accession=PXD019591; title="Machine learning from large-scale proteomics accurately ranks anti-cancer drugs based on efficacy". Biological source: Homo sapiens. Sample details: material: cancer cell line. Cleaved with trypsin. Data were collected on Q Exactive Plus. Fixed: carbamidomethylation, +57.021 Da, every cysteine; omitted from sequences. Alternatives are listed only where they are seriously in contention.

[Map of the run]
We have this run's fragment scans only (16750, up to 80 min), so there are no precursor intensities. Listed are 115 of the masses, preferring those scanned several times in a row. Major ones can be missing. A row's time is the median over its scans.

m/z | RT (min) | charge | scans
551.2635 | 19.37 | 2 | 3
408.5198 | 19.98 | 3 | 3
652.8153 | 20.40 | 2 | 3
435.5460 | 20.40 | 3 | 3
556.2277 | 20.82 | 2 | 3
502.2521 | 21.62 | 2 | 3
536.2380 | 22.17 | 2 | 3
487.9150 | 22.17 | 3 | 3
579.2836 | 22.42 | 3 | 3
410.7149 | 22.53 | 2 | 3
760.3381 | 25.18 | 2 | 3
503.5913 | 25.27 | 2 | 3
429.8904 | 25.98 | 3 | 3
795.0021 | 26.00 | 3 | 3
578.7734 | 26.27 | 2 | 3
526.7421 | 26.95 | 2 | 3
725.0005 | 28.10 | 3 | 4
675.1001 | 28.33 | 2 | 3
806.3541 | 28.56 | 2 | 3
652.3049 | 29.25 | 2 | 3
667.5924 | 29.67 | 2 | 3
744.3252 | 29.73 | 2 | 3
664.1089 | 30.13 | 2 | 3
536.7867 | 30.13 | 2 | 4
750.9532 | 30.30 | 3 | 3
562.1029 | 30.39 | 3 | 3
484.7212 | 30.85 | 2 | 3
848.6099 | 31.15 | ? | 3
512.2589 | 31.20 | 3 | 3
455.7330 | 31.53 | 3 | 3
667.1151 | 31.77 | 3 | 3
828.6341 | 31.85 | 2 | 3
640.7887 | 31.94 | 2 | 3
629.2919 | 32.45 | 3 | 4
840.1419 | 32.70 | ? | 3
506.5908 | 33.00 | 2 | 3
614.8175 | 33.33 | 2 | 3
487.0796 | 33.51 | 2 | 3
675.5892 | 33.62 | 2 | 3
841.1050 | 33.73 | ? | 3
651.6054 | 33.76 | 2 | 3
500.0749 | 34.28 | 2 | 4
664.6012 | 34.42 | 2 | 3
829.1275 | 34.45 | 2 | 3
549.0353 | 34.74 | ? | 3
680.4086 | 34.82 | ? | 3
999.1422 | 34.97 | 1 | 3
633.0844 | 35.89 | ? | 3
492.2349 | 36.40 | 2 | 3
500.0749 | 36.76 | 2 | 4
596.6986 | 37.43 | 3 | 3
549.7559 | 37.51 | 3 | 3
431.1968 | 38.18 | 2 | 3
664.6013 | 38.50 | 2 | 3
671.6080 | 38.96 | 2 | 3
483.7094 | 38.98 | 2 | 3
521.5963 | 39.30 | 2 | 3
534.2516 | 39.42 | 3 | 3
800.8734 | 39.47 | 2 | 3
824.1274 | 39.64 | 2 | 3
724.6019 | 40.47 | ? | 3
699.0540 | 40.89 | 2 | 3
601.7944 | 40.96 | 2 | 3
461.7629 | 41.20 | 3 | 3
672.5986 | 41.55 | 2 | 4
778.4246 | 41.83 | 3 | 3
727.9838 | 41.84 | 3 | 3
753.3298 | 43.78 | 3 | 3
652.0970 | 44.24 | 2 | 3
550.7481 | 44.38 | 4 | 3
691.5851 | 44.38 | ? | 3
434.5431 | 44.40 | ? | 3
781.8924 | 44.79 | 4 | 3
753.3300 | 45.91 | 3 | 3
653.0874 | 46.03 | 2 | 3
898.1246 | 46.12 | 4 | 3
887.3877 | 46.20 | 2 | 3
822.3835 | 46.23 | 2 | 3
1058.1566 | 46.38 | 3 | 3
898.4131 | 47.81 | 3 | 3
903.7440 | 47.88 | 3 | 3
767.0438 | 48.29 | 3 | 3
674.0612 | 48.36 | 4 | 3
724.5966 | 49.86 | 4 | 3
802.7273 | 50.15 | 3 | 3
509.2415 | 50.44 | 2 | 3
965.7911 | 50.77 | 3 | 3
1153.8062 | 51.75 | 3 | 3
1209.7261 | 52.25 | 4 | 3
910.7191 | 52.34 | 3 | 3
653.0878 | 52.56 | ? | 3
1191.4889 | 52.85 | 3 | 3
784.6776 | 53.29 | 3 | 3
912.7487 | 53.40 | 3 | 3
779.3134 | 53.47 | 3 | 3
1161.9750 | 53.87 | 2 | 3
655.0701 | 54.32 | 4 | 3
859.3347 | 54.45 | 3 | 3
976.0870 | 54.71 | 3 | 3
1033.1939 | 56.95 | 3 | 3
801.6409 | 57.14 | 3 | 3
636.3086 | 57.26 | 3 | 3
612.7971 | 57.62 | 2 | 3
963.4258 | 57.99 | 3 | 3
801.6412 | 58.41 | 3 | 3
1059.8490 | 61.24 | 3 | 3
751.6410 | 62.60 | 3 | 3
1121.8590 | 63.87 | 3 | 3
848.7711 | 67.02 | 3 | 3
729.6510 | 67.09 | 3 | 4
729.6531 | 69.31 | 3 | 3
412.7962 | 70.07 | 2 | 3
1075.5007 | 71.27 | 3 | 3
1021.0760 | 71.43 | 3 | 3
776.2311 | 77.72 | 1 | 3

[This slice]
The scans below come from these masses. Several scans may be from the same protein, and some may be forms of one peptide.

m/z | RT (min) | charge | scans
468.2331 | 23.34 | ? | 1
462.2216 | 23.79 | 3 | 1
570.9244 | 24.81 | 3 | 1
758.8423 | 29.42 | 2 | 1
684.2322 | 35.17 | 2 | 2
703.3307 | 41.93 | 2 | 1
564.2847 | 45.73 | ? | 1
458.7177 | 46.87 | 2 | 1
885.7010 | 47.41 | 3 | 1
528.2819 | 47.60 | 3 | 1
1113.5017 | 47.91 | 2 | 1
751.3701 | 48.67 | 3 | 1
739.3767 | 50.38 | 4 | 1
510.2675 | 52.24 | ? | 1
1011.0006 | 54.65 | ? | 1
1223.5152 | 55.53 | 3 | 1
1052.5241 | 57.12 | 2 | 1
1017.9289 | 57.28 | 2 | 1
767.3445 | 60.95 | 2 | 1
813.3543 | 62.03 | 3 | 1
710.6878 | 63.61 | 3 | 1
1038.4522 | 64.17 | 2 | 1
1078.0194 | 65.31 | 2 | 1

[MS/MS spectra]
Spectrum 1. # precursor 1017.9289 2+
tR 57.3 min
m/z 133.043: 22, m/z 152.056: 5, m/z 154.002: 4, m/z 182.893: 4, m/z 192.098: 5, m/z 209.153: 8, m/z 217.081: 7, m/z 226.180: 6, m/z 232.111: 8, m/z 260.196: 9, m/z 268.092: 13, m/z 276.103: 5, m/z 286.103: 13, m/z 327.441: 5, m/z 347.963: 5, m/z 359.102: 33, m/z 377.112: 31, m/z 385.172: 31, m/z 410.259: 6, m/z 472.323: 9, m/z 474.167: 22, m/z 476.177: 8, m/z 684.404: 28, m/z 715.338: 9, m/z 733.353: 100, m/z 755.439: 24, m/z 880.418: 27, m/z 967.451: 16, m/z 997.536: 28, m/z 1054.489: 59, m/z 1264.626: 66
Labelled peaks:
260.196,y2 +LK
733.353,y6
880.418,y7 +F
967.451,y8 +S
1054.489,y9 +S
1264.626,y11 +PI
217.081,b2 +DT
377.112,b3 +C
476.177,b4 +V
715.338,y6-H2O
359.102,b3-H2O
474.167,internal PCTD
133.043,imm C(cam)
Leading candidate: DTCVQS(+79.97)PISSFPCTDLK
Estimated confidence: firm, 99%
Next best: none
Protein: Beta/gamma crystallin domain-containing protein 1 (CRYBG1, Q9Y4K1)

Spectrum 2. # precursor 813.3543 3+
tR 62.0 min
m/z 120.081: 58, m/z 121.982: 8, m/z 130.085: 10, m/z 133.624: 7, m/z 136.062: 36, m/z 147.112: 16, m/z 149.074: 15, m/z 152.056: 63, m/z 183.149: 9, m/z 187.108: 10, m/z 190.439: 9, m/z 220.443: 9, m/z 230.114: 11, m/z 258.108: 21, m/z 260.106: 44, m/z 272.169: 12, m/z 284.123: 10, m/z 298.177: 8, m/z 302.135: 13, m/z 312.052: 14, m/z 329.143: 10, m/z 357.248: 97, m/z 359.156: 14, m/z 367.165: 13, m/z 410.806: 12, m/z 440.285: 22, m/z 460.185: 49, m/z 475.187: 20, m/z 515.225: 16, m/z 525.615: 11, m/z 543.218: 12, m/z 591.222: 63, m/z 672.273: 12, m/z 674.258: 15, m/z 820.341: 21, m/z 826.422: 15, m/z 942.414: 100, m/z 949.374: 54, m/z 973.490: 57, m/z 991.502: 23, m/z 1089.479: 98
Labelled peaks:
147.112,y1 +K
357.248,y3 +PI
942.414,y8
1089.479,y9 +F
260.106,b2 +MQ
460.185,b4 +EA
591.222,b5 +M
820.341,b7 +TQ
949.374,b8 +E
130.085,y1-NH3
440.285,y4-H3PO4
991.502,y9-H3PO4
674.258,b6-H2O
187.108,internal VS
230.114,internal TQ
258.108,internal QE
284.123,internal VSD-H2O
302.135,internal VSD
329.143,internal QEA
359.156,internal TQE
120.081,imm F
Leading candidate: MQEAMTQEVSDVFSDTTT(+79.97)PIK
Estimated confidence: good, 90%
Next best: none
Protein: Vinculin (VCL, P18206)

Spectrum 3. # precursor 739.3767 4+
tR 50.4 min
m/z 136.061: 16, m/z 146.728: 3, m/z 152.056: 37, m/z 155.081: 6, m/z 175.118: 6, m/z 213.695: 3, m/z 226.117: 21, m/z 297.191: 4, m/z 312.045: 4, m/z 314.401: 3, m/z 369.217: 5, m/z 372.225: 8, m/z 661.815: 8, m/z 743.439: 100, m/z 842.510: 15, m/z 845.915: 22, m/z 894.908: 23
Labelled peaks:
175.118,y1 +R
743.439,y7
372.225,y7++
842.510,y8 +V
894.908,b18++
661.815,b14-H3PO4++
845.915,b18-H3PO4++
155.081,internal PG
226.117,internal GPA
Leading candidate: HLHSGQEAAS(+79.97)PGPAPSLAPGAVVPTSVIAR
Estimated confidence: tentative, 45%
Next best: HLHS(+79.97)GQEAASPGPAPSLAPGAVVPTSVIAR (speculative, 10%); other (tentative, 45%)
Protein: Tight junction-associated protein 1 (TJAP1, Q5JTD0), if the peptide is right

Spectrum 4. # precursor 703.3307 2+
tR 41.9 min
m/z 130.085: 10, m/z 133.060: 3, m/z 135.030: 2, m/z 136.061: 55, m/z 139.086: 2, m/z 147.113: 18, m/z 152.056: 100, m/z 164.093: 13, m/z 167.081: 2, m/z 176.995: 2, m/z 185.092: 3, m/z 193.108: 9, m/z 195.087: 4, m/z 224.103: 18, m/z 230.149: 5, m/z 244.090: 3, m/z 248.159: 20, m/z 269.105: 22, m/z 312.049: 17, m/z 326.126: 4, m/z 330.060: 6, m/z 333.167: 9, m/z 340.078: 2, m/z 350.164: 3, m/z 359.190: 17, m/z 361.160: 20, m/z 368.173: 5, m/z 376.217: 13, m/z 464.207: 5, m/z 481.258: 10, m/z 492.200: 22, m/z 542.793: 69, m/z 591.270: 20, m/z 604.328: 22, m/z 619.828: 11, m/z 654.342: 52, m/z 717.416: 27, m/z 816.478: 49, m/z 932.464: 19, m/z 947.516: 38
Labelled peaks:
147.113,y1 +K
248.159,y2 +T
376.217,y3 +Q
604.328,y5 +LD
717.416,y6 +I
816.478,y7 +V
947.516,y8 +M
542.793,y9++ +H
619.828,y11++ +PG
130.085,y1-NH3
230.149,y2-H2O
359.190,y3-NH3
167.081,b2-H3PO4
224.103,b3-H3PO4
361.160,b4-H3PO4
492.200,b5-H3PO4
591.270,b6-H3PO4
932.464,b9-H3PO4
654.342,precursor-H3PO4++
195.087,internal GH
244.090,internal DQ
269.105,internal HM
326.126,internal GHM
368.173,internal HMV
481.258,internal HMVI
Leading candidate: S(+79.97)PGHMVILDQTK
Estimated confidence: firm, 99%
Next best: none
Protein: SAFB-like transcription modulator (SLTM, Q9NWH9)

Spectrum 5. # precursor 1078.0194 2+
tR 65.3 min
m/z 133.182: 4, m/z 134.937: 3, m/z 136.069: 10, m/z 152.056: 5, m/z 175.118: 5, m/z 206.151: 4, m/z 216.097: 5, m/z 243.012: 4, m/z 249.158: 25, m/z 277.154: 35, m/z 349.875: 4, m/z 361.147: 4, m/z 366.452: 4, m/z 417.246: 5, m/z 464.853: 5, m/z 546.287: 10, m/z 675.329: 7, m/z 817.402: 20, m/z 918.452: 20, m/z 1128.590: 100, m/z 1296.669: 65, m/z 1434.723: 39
Labelled peaks:
175.118,y1 +R
417.246,y3 +EL
546.287,y4 +E
675.329,y5 +E
817.402,y7 +AA
918.452,y8 +T
1128.590,y10 +PL
1296.669,y12 +PA
277.154,b2 +YL
249.158,a2
216.097,internal SQ
Leading candidate: YLLSQSS(+79.97)PAPLTAAEEELR
Estimated confidence: fair, 70%
Next best: YLLSQS(+79.97)SPAPLTAAEEELR (speculative, 15%); YLLS(+79.97)QSSPAPLTAAEEELR (speculative, 15%)
Protein: Twinfilin-1 (TWF1, Q12792)

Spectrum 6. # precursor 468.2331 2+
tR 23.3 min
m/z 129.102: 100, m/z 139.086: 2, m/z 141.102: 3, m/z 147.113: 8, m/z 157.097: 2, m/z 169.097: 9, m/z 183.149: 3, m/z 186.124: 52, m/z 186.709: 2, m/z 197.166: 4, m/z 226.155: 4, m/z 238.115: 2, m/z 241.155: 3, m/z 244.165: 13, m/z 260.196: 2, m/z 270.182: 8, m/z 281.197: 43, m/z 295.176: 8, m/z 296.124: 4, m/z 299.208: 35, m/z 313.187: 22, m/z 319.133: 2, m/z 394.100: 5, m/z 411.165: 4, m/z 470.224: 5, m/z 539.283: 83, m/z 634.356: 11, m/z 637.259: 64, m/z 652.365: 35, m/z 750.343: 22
Labelled peaks:
147.113,y1 +K
244.165,y2 +P
411.165,y3 +S(+79.97)
637.259,y5 +PE
319.133,y5++
750.343,y6 +L
186.124,b2 +GK
299.208,b3 +L
129.102,y1-H2O
226.155,y2-H2O
313.187,y3-H3PO4
539.283,y5-H3PO4
652.365,y6-H3PO4
169.097,b2-NH3
281.197,b3-H2O
394.100,internal PES(+79.97)
Leading candidate: GKLPES(+79.97)PK
Estimated confidence: firm, 99%
Next best: none
Protein: Nucleolar transcription factor 1 (UBTF, P17480)

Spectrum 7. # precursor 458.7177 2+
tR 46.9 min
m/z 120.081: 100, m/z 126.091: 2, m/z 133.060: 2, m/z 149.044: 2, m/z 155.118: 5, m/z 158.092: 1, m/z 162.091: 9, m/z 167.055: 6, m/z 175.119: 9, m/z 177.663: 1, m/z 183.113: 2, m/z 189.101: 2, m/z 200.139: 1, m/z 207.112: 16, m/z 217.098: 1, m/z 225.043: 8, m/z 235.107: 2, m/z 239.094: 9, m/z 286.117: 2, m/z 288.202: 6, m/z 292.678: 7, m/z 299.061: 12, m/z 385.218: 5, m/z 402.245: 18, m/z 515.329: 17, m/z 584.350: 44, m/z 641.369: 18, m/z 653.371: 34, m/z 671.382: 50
Labelled peaks:
175.119,y1 +R
288.202,y2 +L
402.245,y3 +N
515.329,y4 +L
235.107,b2 +FS
158.092,y1-NH3
385.218,y3-NH3
584.350,y5-H3PO4
292.678,y5-H3PO4++
671.382,y6-H3PO4
217.098,b2-H2O
207.112,a2
120.081,imm F
Leading candidate: FSS(+79.97)LNLR
Estimated confidence: firm, 99%
Next best: none
Protein: Vimentin (VIM, P08670)

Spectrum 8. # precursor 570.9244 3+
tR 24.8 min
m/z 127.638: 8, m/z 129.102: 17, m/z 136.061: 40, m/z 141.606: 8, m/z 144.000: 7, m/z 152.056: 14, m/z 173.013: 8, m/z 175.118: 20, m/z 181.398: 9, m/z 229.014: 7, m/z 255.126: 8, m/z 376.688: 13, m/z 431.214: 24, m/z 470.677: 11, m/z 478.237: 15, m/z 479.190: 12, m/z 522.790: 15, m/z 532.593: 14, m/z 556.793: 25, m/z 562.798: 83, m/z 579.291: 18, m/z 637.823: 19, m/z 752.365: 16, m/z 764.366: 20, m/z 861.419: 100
Labelled peaks: -
Leading candidate: not identified

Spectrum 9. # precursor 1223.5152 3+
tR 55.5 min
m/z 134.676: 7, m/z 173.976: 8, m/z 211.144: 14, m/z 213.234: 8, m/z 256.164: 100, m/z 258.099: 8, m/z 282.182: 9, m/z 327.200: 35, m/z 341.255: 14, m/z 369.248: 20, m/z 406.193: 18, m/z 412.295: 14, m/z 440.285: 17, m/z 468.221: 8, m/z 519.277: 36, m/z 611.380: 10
Labelled peaks:
406.193,y4
519.277,y5 +I
256.164,b3 +AAL
369.248,b4 +L
440.285,b5 +A
341.255,a4
Leading candidate: AALLAQYADVTDEEDEADEKDDS(+79.97)GATTMNIGSDK
Estimated confidence: speculative, 15%
Next best: AALLAQYADVTDEEDEADEKDDSGATT(+79.97)MNIGSDK (speculative, 15%); AALLAQYADVTDEEDEADEKDDSGAT(+79.97)TMNIGSDK (speculative, 15%); AALLAQY(+79.97)ADVTDEEDEADEKDDSGATTMNIGSDK (speculative, 10%); other (tentative, 45%)
Protein: Coiled-coil domain-containing protein 43 (CCDC43, Q96MW1), if the peptide is right

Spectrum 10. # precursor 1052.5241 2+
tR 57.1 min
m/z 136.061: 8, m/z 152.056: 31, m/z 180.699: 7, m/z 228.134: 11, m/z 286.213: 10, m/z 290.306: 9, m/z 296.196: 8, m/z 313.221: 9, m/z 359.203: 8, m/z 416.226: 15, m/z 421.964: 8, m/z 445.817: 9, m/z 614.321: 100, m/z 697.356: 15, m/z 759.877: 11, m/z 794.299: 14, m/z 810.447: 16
Labelled peaks:
359.203,y3 +PSR
416.226,y4 +G
614.321,y6 +PT
228.134,b3 +GLG
697.356,y7-H3PO4
810.447,y8-H3PO4
Leading candidate: GLGLGANLTEAQALT(+79.97)PTGPSR
Estimated confidence: good, 90%
Next best: none
Protein: G-patch domain and KOW motifs-containing protein (GPKOW, Q92917)

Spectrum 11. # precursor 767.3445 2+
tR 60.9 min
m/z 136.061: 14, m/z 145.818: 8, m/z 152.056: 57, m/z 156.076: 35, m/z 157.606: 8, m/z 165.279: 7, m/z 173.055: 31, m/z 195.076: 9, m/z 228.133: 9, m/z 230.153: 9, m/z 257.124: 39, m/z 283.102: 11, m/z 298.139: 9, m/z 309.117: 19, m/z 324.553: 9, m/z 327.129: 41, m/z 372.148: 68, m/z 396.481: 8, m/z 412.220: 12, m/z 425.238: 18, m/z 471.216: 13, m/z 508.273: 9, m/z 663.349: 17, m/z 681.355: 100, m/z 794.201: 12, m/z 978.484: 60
Labelled peaks:
156.076,y1 +H
257.124,y2 +T
372.148,y3 +D
471.216,y4 +V
681.355,y6 +PL
663.349,y6-H2O
978.484,y9-H3PO4
327.129,b3-H2O
228.133,internal NL
425.238,internal PLVD
Leading candidate: ETNLDS(+79.97)LPLVDTH
Estimated confidence: firm, 99%
Next best: none
Protein: Vimentin (VIM, P08670)

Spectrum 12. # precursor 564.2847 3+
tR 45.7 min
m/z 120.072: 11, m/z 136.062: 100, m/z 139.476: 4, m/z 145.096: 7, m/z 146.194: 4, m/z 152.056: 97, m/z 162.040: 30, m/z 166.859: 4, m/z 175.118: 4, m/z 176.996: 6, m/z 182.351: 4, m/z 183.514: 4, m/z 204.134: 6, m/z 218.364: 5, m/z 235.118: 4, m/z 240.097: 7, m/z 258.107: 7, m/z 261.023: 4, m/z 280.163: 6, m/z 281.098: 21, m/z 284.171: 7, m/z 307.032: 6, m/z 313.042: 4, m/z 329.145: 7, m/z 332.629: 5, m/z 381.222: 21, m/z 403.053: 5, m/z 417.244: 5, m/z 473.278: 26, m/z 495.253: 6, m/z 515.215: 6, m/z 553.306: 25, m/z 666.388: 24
Labelled peaks:
284.171,y2 +HK
381.222,y3 +P
553.306,y5 +TA
666.388,y6 +L
473.278,y9-H3PO4++
258.107,b3-H2O
329.145,b4-H2O
Leading candidate: SSTAISTS(+79.97)PLLTAPHK
Estimated confidence: good, 85%
Next best: other (speculative, 15%)
Protein: Cyclic AMP-responsive element-binding protein 3-like protein 1 (CREB3L1, Q96BA8)

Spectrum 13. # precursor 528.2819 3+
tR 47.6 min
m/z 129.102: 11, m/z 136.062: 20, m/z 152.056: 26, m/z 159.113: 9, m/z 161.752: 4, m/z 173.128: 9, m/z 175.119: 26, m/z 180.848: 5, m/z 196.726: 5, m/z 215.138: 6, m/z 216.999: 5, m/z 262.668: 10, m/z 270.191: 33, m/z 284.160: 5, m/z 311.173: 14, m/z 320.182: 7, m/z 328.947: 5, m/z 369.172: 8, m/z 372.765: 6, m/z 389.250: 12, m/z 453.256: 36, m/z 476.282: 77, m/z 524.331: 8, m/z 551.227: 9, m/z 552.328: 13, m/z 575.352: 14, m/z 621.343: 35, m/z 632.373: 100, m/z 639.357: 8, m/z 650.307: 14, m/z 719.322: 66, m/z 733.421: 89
Labelled peaks:
175.119,y1 +R
389.250,y3 +TI
476.282,y4 +S
575.352,y5 +V
632.373,y6 +G
733.421,y7 +T
270.191,b2 +RL
551.227,b4 +S(+79.97)N
650.307,b5 +V
369.172,b6++ +S
453.256,b4-H3PO4
552.328,b5-H3PO4
639.357,b6-H3PO4
719.322,b6-H2O
320.182,b6-H3PO4++
215.138,internal LT
Leading candidate: RLS(+79.97)NVSLTGVSTIR
Estimated confidence: firm, 99%
Next best: none
Protein: Serine/threonine-protein kinase D1 (PRKD1, Q15139)

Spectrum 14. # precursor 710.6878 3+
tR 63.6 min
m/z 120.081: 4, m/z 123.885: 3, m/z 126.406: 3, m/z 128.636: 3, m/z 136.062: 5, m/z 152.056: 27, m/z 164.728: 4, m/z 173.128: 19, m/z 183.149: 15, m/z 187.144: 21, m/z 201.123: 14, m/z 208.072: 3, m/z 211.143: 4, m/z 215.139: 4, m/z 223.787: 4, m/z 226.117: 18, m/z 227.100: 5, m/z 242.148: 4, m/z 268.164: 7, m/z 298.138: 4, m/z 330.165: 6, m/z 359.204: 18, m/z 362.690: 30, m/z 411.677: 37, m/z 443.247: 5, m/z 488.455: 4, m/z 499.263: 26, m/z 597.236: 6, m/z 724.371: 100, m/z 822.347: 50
Labelled peaks:
359.204,y3 +PSR
597.236,y5 +AS(+79.97)
822.347,y7 +PQ
411.677,y7++
201.123,b2 +SL
330.165,b3 +E
443.247,b4 +L
499.263,y5-H3PO4
724.371,y7-H3PO4
362.690,y7-H3PO4++
173.128,a2
183.149,internal PL-CO
211.143,internal PL
226.117,internal PQ
227.100,internal EP
242.148,internal LQ
268.164,internal PLG
Leading candidate: SLELQEVEPLGLPQAS(+79.97)PSR
Estimated confidence: good, 90%
Next best: none
Protein: Enhancer of mRNA-decapping protein 4 (EDC4, Q6P2E9)

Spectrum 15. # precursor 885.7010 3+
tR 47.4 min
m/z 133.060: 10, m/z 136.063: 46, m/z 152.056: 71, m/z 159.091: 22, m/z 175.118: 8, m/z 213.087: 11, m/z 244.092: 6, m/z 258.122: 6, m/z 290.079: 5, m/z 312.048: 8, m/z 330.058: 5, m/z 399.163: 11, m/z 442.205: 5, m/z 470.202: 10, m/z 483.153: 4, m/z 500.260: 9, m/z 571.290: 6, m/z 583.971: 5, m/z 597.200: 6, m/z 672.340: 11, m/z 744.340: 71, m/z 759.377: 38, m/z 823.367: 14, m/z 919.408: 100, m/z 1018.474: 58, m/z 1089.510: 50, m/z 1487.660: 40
Labelled peaks:
175.118,y1 +R
500.260,y4 +TSH
571.290,y5 +A
672.340,y6 +T
759.377,y7 +S
919.408,y8 +C
1018.474,y9 +V
1089.510,y10 +A
1487.660,y13 +PDW
744.340,y13++
823.367,y15++ +SA
213.087,internal PD
258.122,internal WA
399.163,internal PDW
470.202,internal APDW
159.091,imm W
Leading candidate: S(+79.97)NSDNNLNASAPDWAVCSTATSHR
Estimated confidence: tentative, 45%
Next best: SNS(+79.97)DNNLNASAPDWAVCSTATSHR (tentative, 40%)
Protein: SH3 and multiple ankyrin repeat domains protein 2 (SHANK2, Q9UPX8)

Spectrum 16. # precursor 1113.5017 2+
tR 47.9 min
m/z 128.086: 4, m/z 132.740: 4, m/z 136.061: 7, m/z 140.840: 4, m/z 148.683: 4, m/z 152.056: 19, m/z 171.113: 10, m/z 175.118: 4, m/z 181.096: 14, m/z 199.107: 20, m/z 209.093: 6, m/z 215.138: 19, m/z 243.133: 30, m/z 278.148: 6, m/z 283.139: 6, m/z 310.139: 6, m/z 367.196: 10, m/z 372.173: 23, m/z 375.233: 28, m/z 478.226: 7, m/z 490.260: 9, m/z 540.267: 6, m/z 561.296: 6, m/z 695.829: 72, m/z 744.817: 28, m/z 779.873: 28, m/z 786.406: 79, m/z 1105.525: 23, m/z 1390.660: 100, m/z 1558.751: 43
Labelled peaks:
175.118,y1 +R
375.233,y3 +SL
490.260,y4 +D
561.296,y5 +A
786.406,y7 +PQ
744.817,y13++
243.133,b2 +LE
372.173,b3 +E
1105.525,y10-H3PO4
1390.660,y13-H3PO4
695.829,y13-H3PO4++
1558.751,y15-H3PO4
779.873,y15-H3PO4++
215.138,a2
171.113,internal PT-CO
181.096,internal PT-H2O
199.107,internal PT
367.196,internal PTPA
Leading candidate: LEEPTPAPSTSYS(+79.97)PQADSLR
Estimated confidence: good, 85%
Next best: LEEPTPAPSTS(+79.97)YSPQADSLR (speculative, 10%)
Protein: Tight junction protein 1 (TJP1, Q07157)

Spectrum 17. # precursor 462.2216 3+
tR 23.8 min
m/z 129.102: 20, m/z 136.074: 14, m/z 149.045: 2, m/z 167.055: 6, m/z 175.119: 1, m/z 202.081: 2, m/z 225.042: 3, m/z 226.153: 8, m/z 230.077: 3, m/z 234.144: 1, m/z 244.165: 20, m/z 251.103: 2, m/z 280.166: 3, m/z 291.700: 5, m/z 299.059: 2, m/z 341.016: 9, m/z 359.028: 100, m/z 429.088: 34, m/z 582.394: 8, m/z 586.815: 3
Labelled peaks:
244.165,y2 +PK
582.394,y5 +PIK
291.700,y5++
230.077,b2 +ND
129.102,y1-H2O
226.153,y2-H2O
586.815,y10-H3PO4++
202.081,a2
136.074,imm Y
Leading candidate: NDYDKS(+79.97)PIKPK
Estimated confidence: good, 85%
Next best: other (speculative, 15%)
Protein: FERM domain-containing protein 4A (FRMD4A, Q9P2Q2)

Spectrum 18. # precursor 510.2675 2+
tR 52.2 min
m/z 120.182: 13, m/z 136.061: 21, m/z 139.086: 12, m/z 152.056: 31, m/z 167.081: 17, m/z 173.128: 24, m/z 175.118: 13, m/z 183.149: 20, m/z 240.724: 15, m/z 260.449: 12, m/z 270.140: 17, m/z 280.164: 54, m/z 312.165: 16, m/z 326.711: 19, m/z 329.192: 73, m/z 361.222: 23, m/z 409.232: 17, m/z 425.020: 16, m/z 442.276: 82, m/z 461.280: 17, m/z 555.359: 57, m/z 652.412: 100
Labelled peaks:
175.118,y1 +R
329.192,y3 +PG
442.276,y4 +L
555.359,y5 +I
652.412,y6 +P
326.711,y6++
312.165,y3-NH3
361.222,y7-H3PO4++
270.140,b3-H3PO4
173.128,a2
461.280,precursor-H3PO4++
Leading candidate: SLS(+79.97)PILPGR
Estimated confidence: good, 95%
Next best: S(+79.97)LSPILPGR (speculative, 5%)
Protein: Rho guanine nucleotide exchange factor 18 (ARHGEF18, Q6ZSZ5)

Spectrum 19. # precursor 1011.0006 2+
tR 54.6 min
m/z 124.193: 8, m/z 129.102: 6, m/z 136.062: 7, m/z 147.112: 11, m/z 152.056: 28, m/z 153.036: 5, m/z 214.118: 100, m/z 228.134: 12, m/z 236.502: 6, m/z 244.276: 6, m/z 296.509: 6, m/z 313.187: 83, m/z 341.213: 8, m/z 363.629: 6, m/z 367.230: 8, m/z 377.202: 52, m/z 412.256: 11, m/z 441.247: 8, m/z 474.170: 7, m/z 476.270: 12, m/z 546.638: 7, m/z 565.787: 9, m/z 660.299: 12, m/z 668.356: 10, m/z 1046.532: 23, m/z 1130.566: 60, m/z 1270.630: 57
Labelled peaks:
147.112,y1 +K
377.202,y3 +TE
476.270,y4 +V
1130.566,y10
565.787,y10++
214.118,b2 +VN
313.187,b3 +V
412.256,b4 +V
129.102,y1-H2O
1270.630,y12-H3PO4
228.134,internal VQ
441.247,internal NVVQ
Leading candidate: VNVVQLAS(+79.97)PSENNLVTEK
Estimated confidence: good, 90%
Next best: none
Protein: Dystonin (DST, Q03001)

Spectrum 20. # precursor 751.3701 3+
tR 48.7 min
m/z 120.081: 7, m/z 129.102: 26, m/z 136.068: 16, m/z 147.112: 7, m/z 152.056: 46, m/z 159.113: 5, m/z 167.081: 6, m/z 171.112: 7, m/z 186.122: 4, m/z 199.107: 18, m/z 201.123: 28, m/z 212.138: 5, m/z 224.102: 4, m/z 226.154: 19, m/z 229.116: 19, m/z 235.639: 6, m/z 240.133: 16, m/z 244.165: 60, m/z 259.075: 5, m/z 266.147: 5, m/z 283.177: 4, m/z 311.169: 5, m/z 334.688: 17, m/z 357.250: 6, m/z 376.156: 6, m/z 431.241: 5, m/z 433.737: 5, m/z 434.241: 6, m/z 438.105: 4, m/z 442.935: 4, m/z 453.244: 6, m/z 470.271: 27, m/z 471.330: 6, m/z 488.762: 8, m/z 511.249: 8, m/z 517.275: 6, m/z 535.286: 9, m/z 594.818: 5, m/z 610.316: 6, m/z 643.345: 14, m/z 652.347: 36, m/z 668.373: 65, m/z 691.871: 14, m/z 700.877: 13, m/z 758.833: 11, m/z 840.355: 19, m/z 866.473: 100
Labelled peaks:
470.271,y4
235.639,y4++
668.373,y6 +PT
334.688,y6++
866.473,y8 +PT
433.737,y8++
453.244,y4-NH3
594.818,y12-H3PO4++
643.345,y13-H3PO4++
691.871,y14-H3PO4++
240.133,b3-H2O
311.169,b4-H2O
511.249,b6-H2O
610.316,b7-H2O
171.112,internal AV
199.107,internal PT
201.123,internal SL
266.147,internal PPA
434.241,internal PPPAA
Leading candidate: GSLAEAVGSPPPAAT(+79.97)PTPTPPTR
Estimated confidence: tentative, 50%
Next best: GS(+79.97)LAEAVGSPPPAATPTPTPPTR (speculative, 30%); GSLAEAVGS(+79.97)PPPAATPTPTPPTR (speculative, 10%)
Protein: Epsin-1 (EPN1, Q9Y6I3)

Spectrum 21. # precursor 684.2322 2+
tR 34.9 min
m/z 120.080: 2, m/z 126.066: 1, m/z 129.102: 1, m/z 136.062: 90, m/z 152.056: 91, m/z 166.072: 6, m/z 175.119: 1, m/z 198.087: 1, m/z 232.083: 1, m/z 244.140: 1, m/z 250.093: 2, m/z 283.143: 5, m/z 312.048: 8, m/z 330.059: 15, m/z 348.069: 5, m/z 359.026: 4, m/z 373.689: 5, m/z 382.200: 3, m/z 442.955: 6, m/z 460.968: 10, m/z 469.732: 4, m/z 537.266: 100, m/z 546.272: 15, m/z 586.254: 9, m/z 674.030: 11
Labelled peaks: -
Leading candidate: not identified

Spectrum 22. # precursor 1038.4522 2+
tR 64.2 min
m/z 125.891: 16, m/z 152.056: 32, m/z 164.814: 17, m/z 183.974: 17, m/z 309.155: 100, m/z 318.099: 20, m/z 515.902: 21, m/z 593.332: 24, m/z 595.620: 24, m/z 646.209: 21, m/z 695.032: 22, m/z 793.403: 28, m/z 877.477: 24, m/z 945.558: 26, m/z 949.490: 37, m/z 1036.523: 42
Labelled peaks:
593.332,y5
793.403,y7 +EA
949.490,y9 +GV
1036.523,y10 +S
Leading candidate: ESGVGQT(+79.97)DWSGVEAGEFLK
Estimated confidence: speculative, 35%
Next best: ES(+79.97)GVGQTDWSGVEAGEFLK (speculative, 20%); other (tentative, 45%)
Protein: 182 kDa tankyrase-1-binding protein (TNKS1BP1, Q9C0C2), if the peptide is right

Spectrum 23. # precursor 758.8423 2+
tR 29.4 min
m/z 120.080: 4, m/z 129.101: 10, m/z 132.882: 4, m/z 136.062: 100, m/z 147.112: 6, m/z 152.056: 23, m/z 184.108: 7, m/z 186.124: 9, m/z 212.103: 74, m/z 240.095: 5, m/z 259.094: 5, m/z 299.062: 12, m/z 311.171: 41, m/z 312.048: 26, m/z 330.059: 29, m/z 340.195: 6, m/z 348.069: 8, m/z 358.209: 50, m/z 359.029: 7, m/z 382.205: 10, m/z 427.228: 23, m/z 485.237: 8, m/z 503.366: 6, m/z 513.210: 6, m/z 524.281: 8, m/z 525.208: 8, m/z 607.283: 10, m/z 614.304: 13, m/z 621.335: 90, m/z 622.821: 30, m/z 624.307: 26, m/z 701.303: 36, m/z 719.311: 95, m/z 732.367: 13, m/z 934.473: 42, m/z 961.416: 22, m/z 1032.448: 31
Labelled peaks:
147.112,y1 +K
358.209,y4 +PGG
525.208,y5 +S(+79.97)
719.311,y7 +PP
961.416,y9 +NQ
1032.448,y10 +A
485.237,b5
129.101,y1-H2O
186.124,y2-H2O
427.228,y5-H3PO4
524.281,y6-H3PO4
621.335,y7-H3PO4
701.303,y7-H2O
311.171,y7-H3PO4++
934.473,y10-H3PO4
622.821,y13-H3PO4++
184.108,internal PN-CO
212.103,internal PN
624.307,internal PNVANQ
Leading candidate: SSPNVANQPPS(+79.97)PGGK
Estimated confidence: firm, 99%
Next best: none
Protein: Afadin (AFDN, P55196)

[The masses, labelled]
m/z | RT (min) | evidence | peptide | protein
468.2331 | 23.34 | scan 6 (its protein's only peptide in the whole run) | GKLPES(+79.97)PK | UBTF (rests on one peptide)
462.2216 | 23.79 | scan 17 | NDYDKS(+79.97)PIKPK | FRMD4A
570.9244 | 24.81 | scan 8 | unlabelled | -
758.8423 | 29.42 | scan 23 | SSPNVANQPPS(+79.97)PGGK | AFDN
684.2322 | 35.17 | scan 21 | unlabelled | -
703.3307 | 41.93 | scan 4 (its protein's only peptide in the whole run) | S(+79.97)PGHMVILDQTK | SLTM (rests on one peptide)
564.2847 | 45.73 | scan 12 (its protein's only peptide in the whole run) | SSTAISTS(+79.97)PLLTAPHK | CREB3L1 (rests on one peptide)
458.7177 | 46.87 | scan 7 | FSS(+79.97)LNLR | VIM
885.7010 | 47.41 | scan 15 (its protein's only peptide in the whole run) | S(+79.97)NSDNNLNASAPDWAVCSTATSHR (site uncertain) | SHANK2 (rests on one peptide)
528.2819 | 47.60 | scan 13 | RLS(+79.97)NVSLTGVSTIR | PRKD1
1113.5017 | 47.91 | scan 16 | LEEPTPAPSTSYS(+79.97)PQADSLR (site uncertain) | TJP1
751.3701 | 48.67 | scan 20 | GSLAEAVGSPPPAAT(+79.97)PTPTPPTR (site uncertain) | EPN1
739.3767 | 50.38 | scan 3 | HLHSGQEAAS(+79.97)PGPAPSLAPGAVVPTSVIAR (only a guess) | TJAP1, if the peptide is right
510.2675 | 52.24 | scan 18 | SLS(+79.97)PILPGR (site uncertain) | ARHGEF18
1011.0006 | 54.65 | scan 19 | VNVVQLAS(+79.97)PSENNLVTEK | DST
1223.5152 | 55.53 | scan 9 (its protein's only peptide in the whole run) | AALLAQYADVTDEEDEADEKDDS(+79.97)GATTMNIGSDK (only a guess) | CCDC43, if the peptide is right (rests on one peptide)
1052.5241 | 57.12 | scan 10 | GLGLGANLTEAQALT(+79.97)PTGPSR | GPKOW
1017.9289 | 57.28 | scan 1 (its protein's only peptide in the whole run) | DTCVQS(+79.97)PISSFPCTDLK | CRYBG1 (rests on one peptide)
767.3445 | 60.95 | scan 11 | ETNLDS(+79.97)LPLVDTH | VIM
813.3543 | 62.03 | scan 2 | MQEAMTQEVSDVFSDTTT(+79.97)PIK | VCL
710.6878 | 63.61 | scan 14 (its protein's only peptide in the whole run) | SLELQEVEPLGLPQAS(+79.97)PSR | EDC4 (rests on one peptide)
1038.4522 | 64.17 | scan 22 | ESGVGQT(+79.97)DWSGVEAGEFLK (only a guess) | TNKS1BP1, if the peptide is right
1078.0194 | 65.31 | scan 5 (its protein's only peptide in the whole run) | YLLSQSS(+79.97)PAPLTAAEEELR (site uncertain) | TWF1 (rests on one peptide)

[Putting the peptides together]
- Scans 7 and 11: 2 peptides of Vimentin (VIM, P08670). These scans cover residues 418-437 of its 466 residues.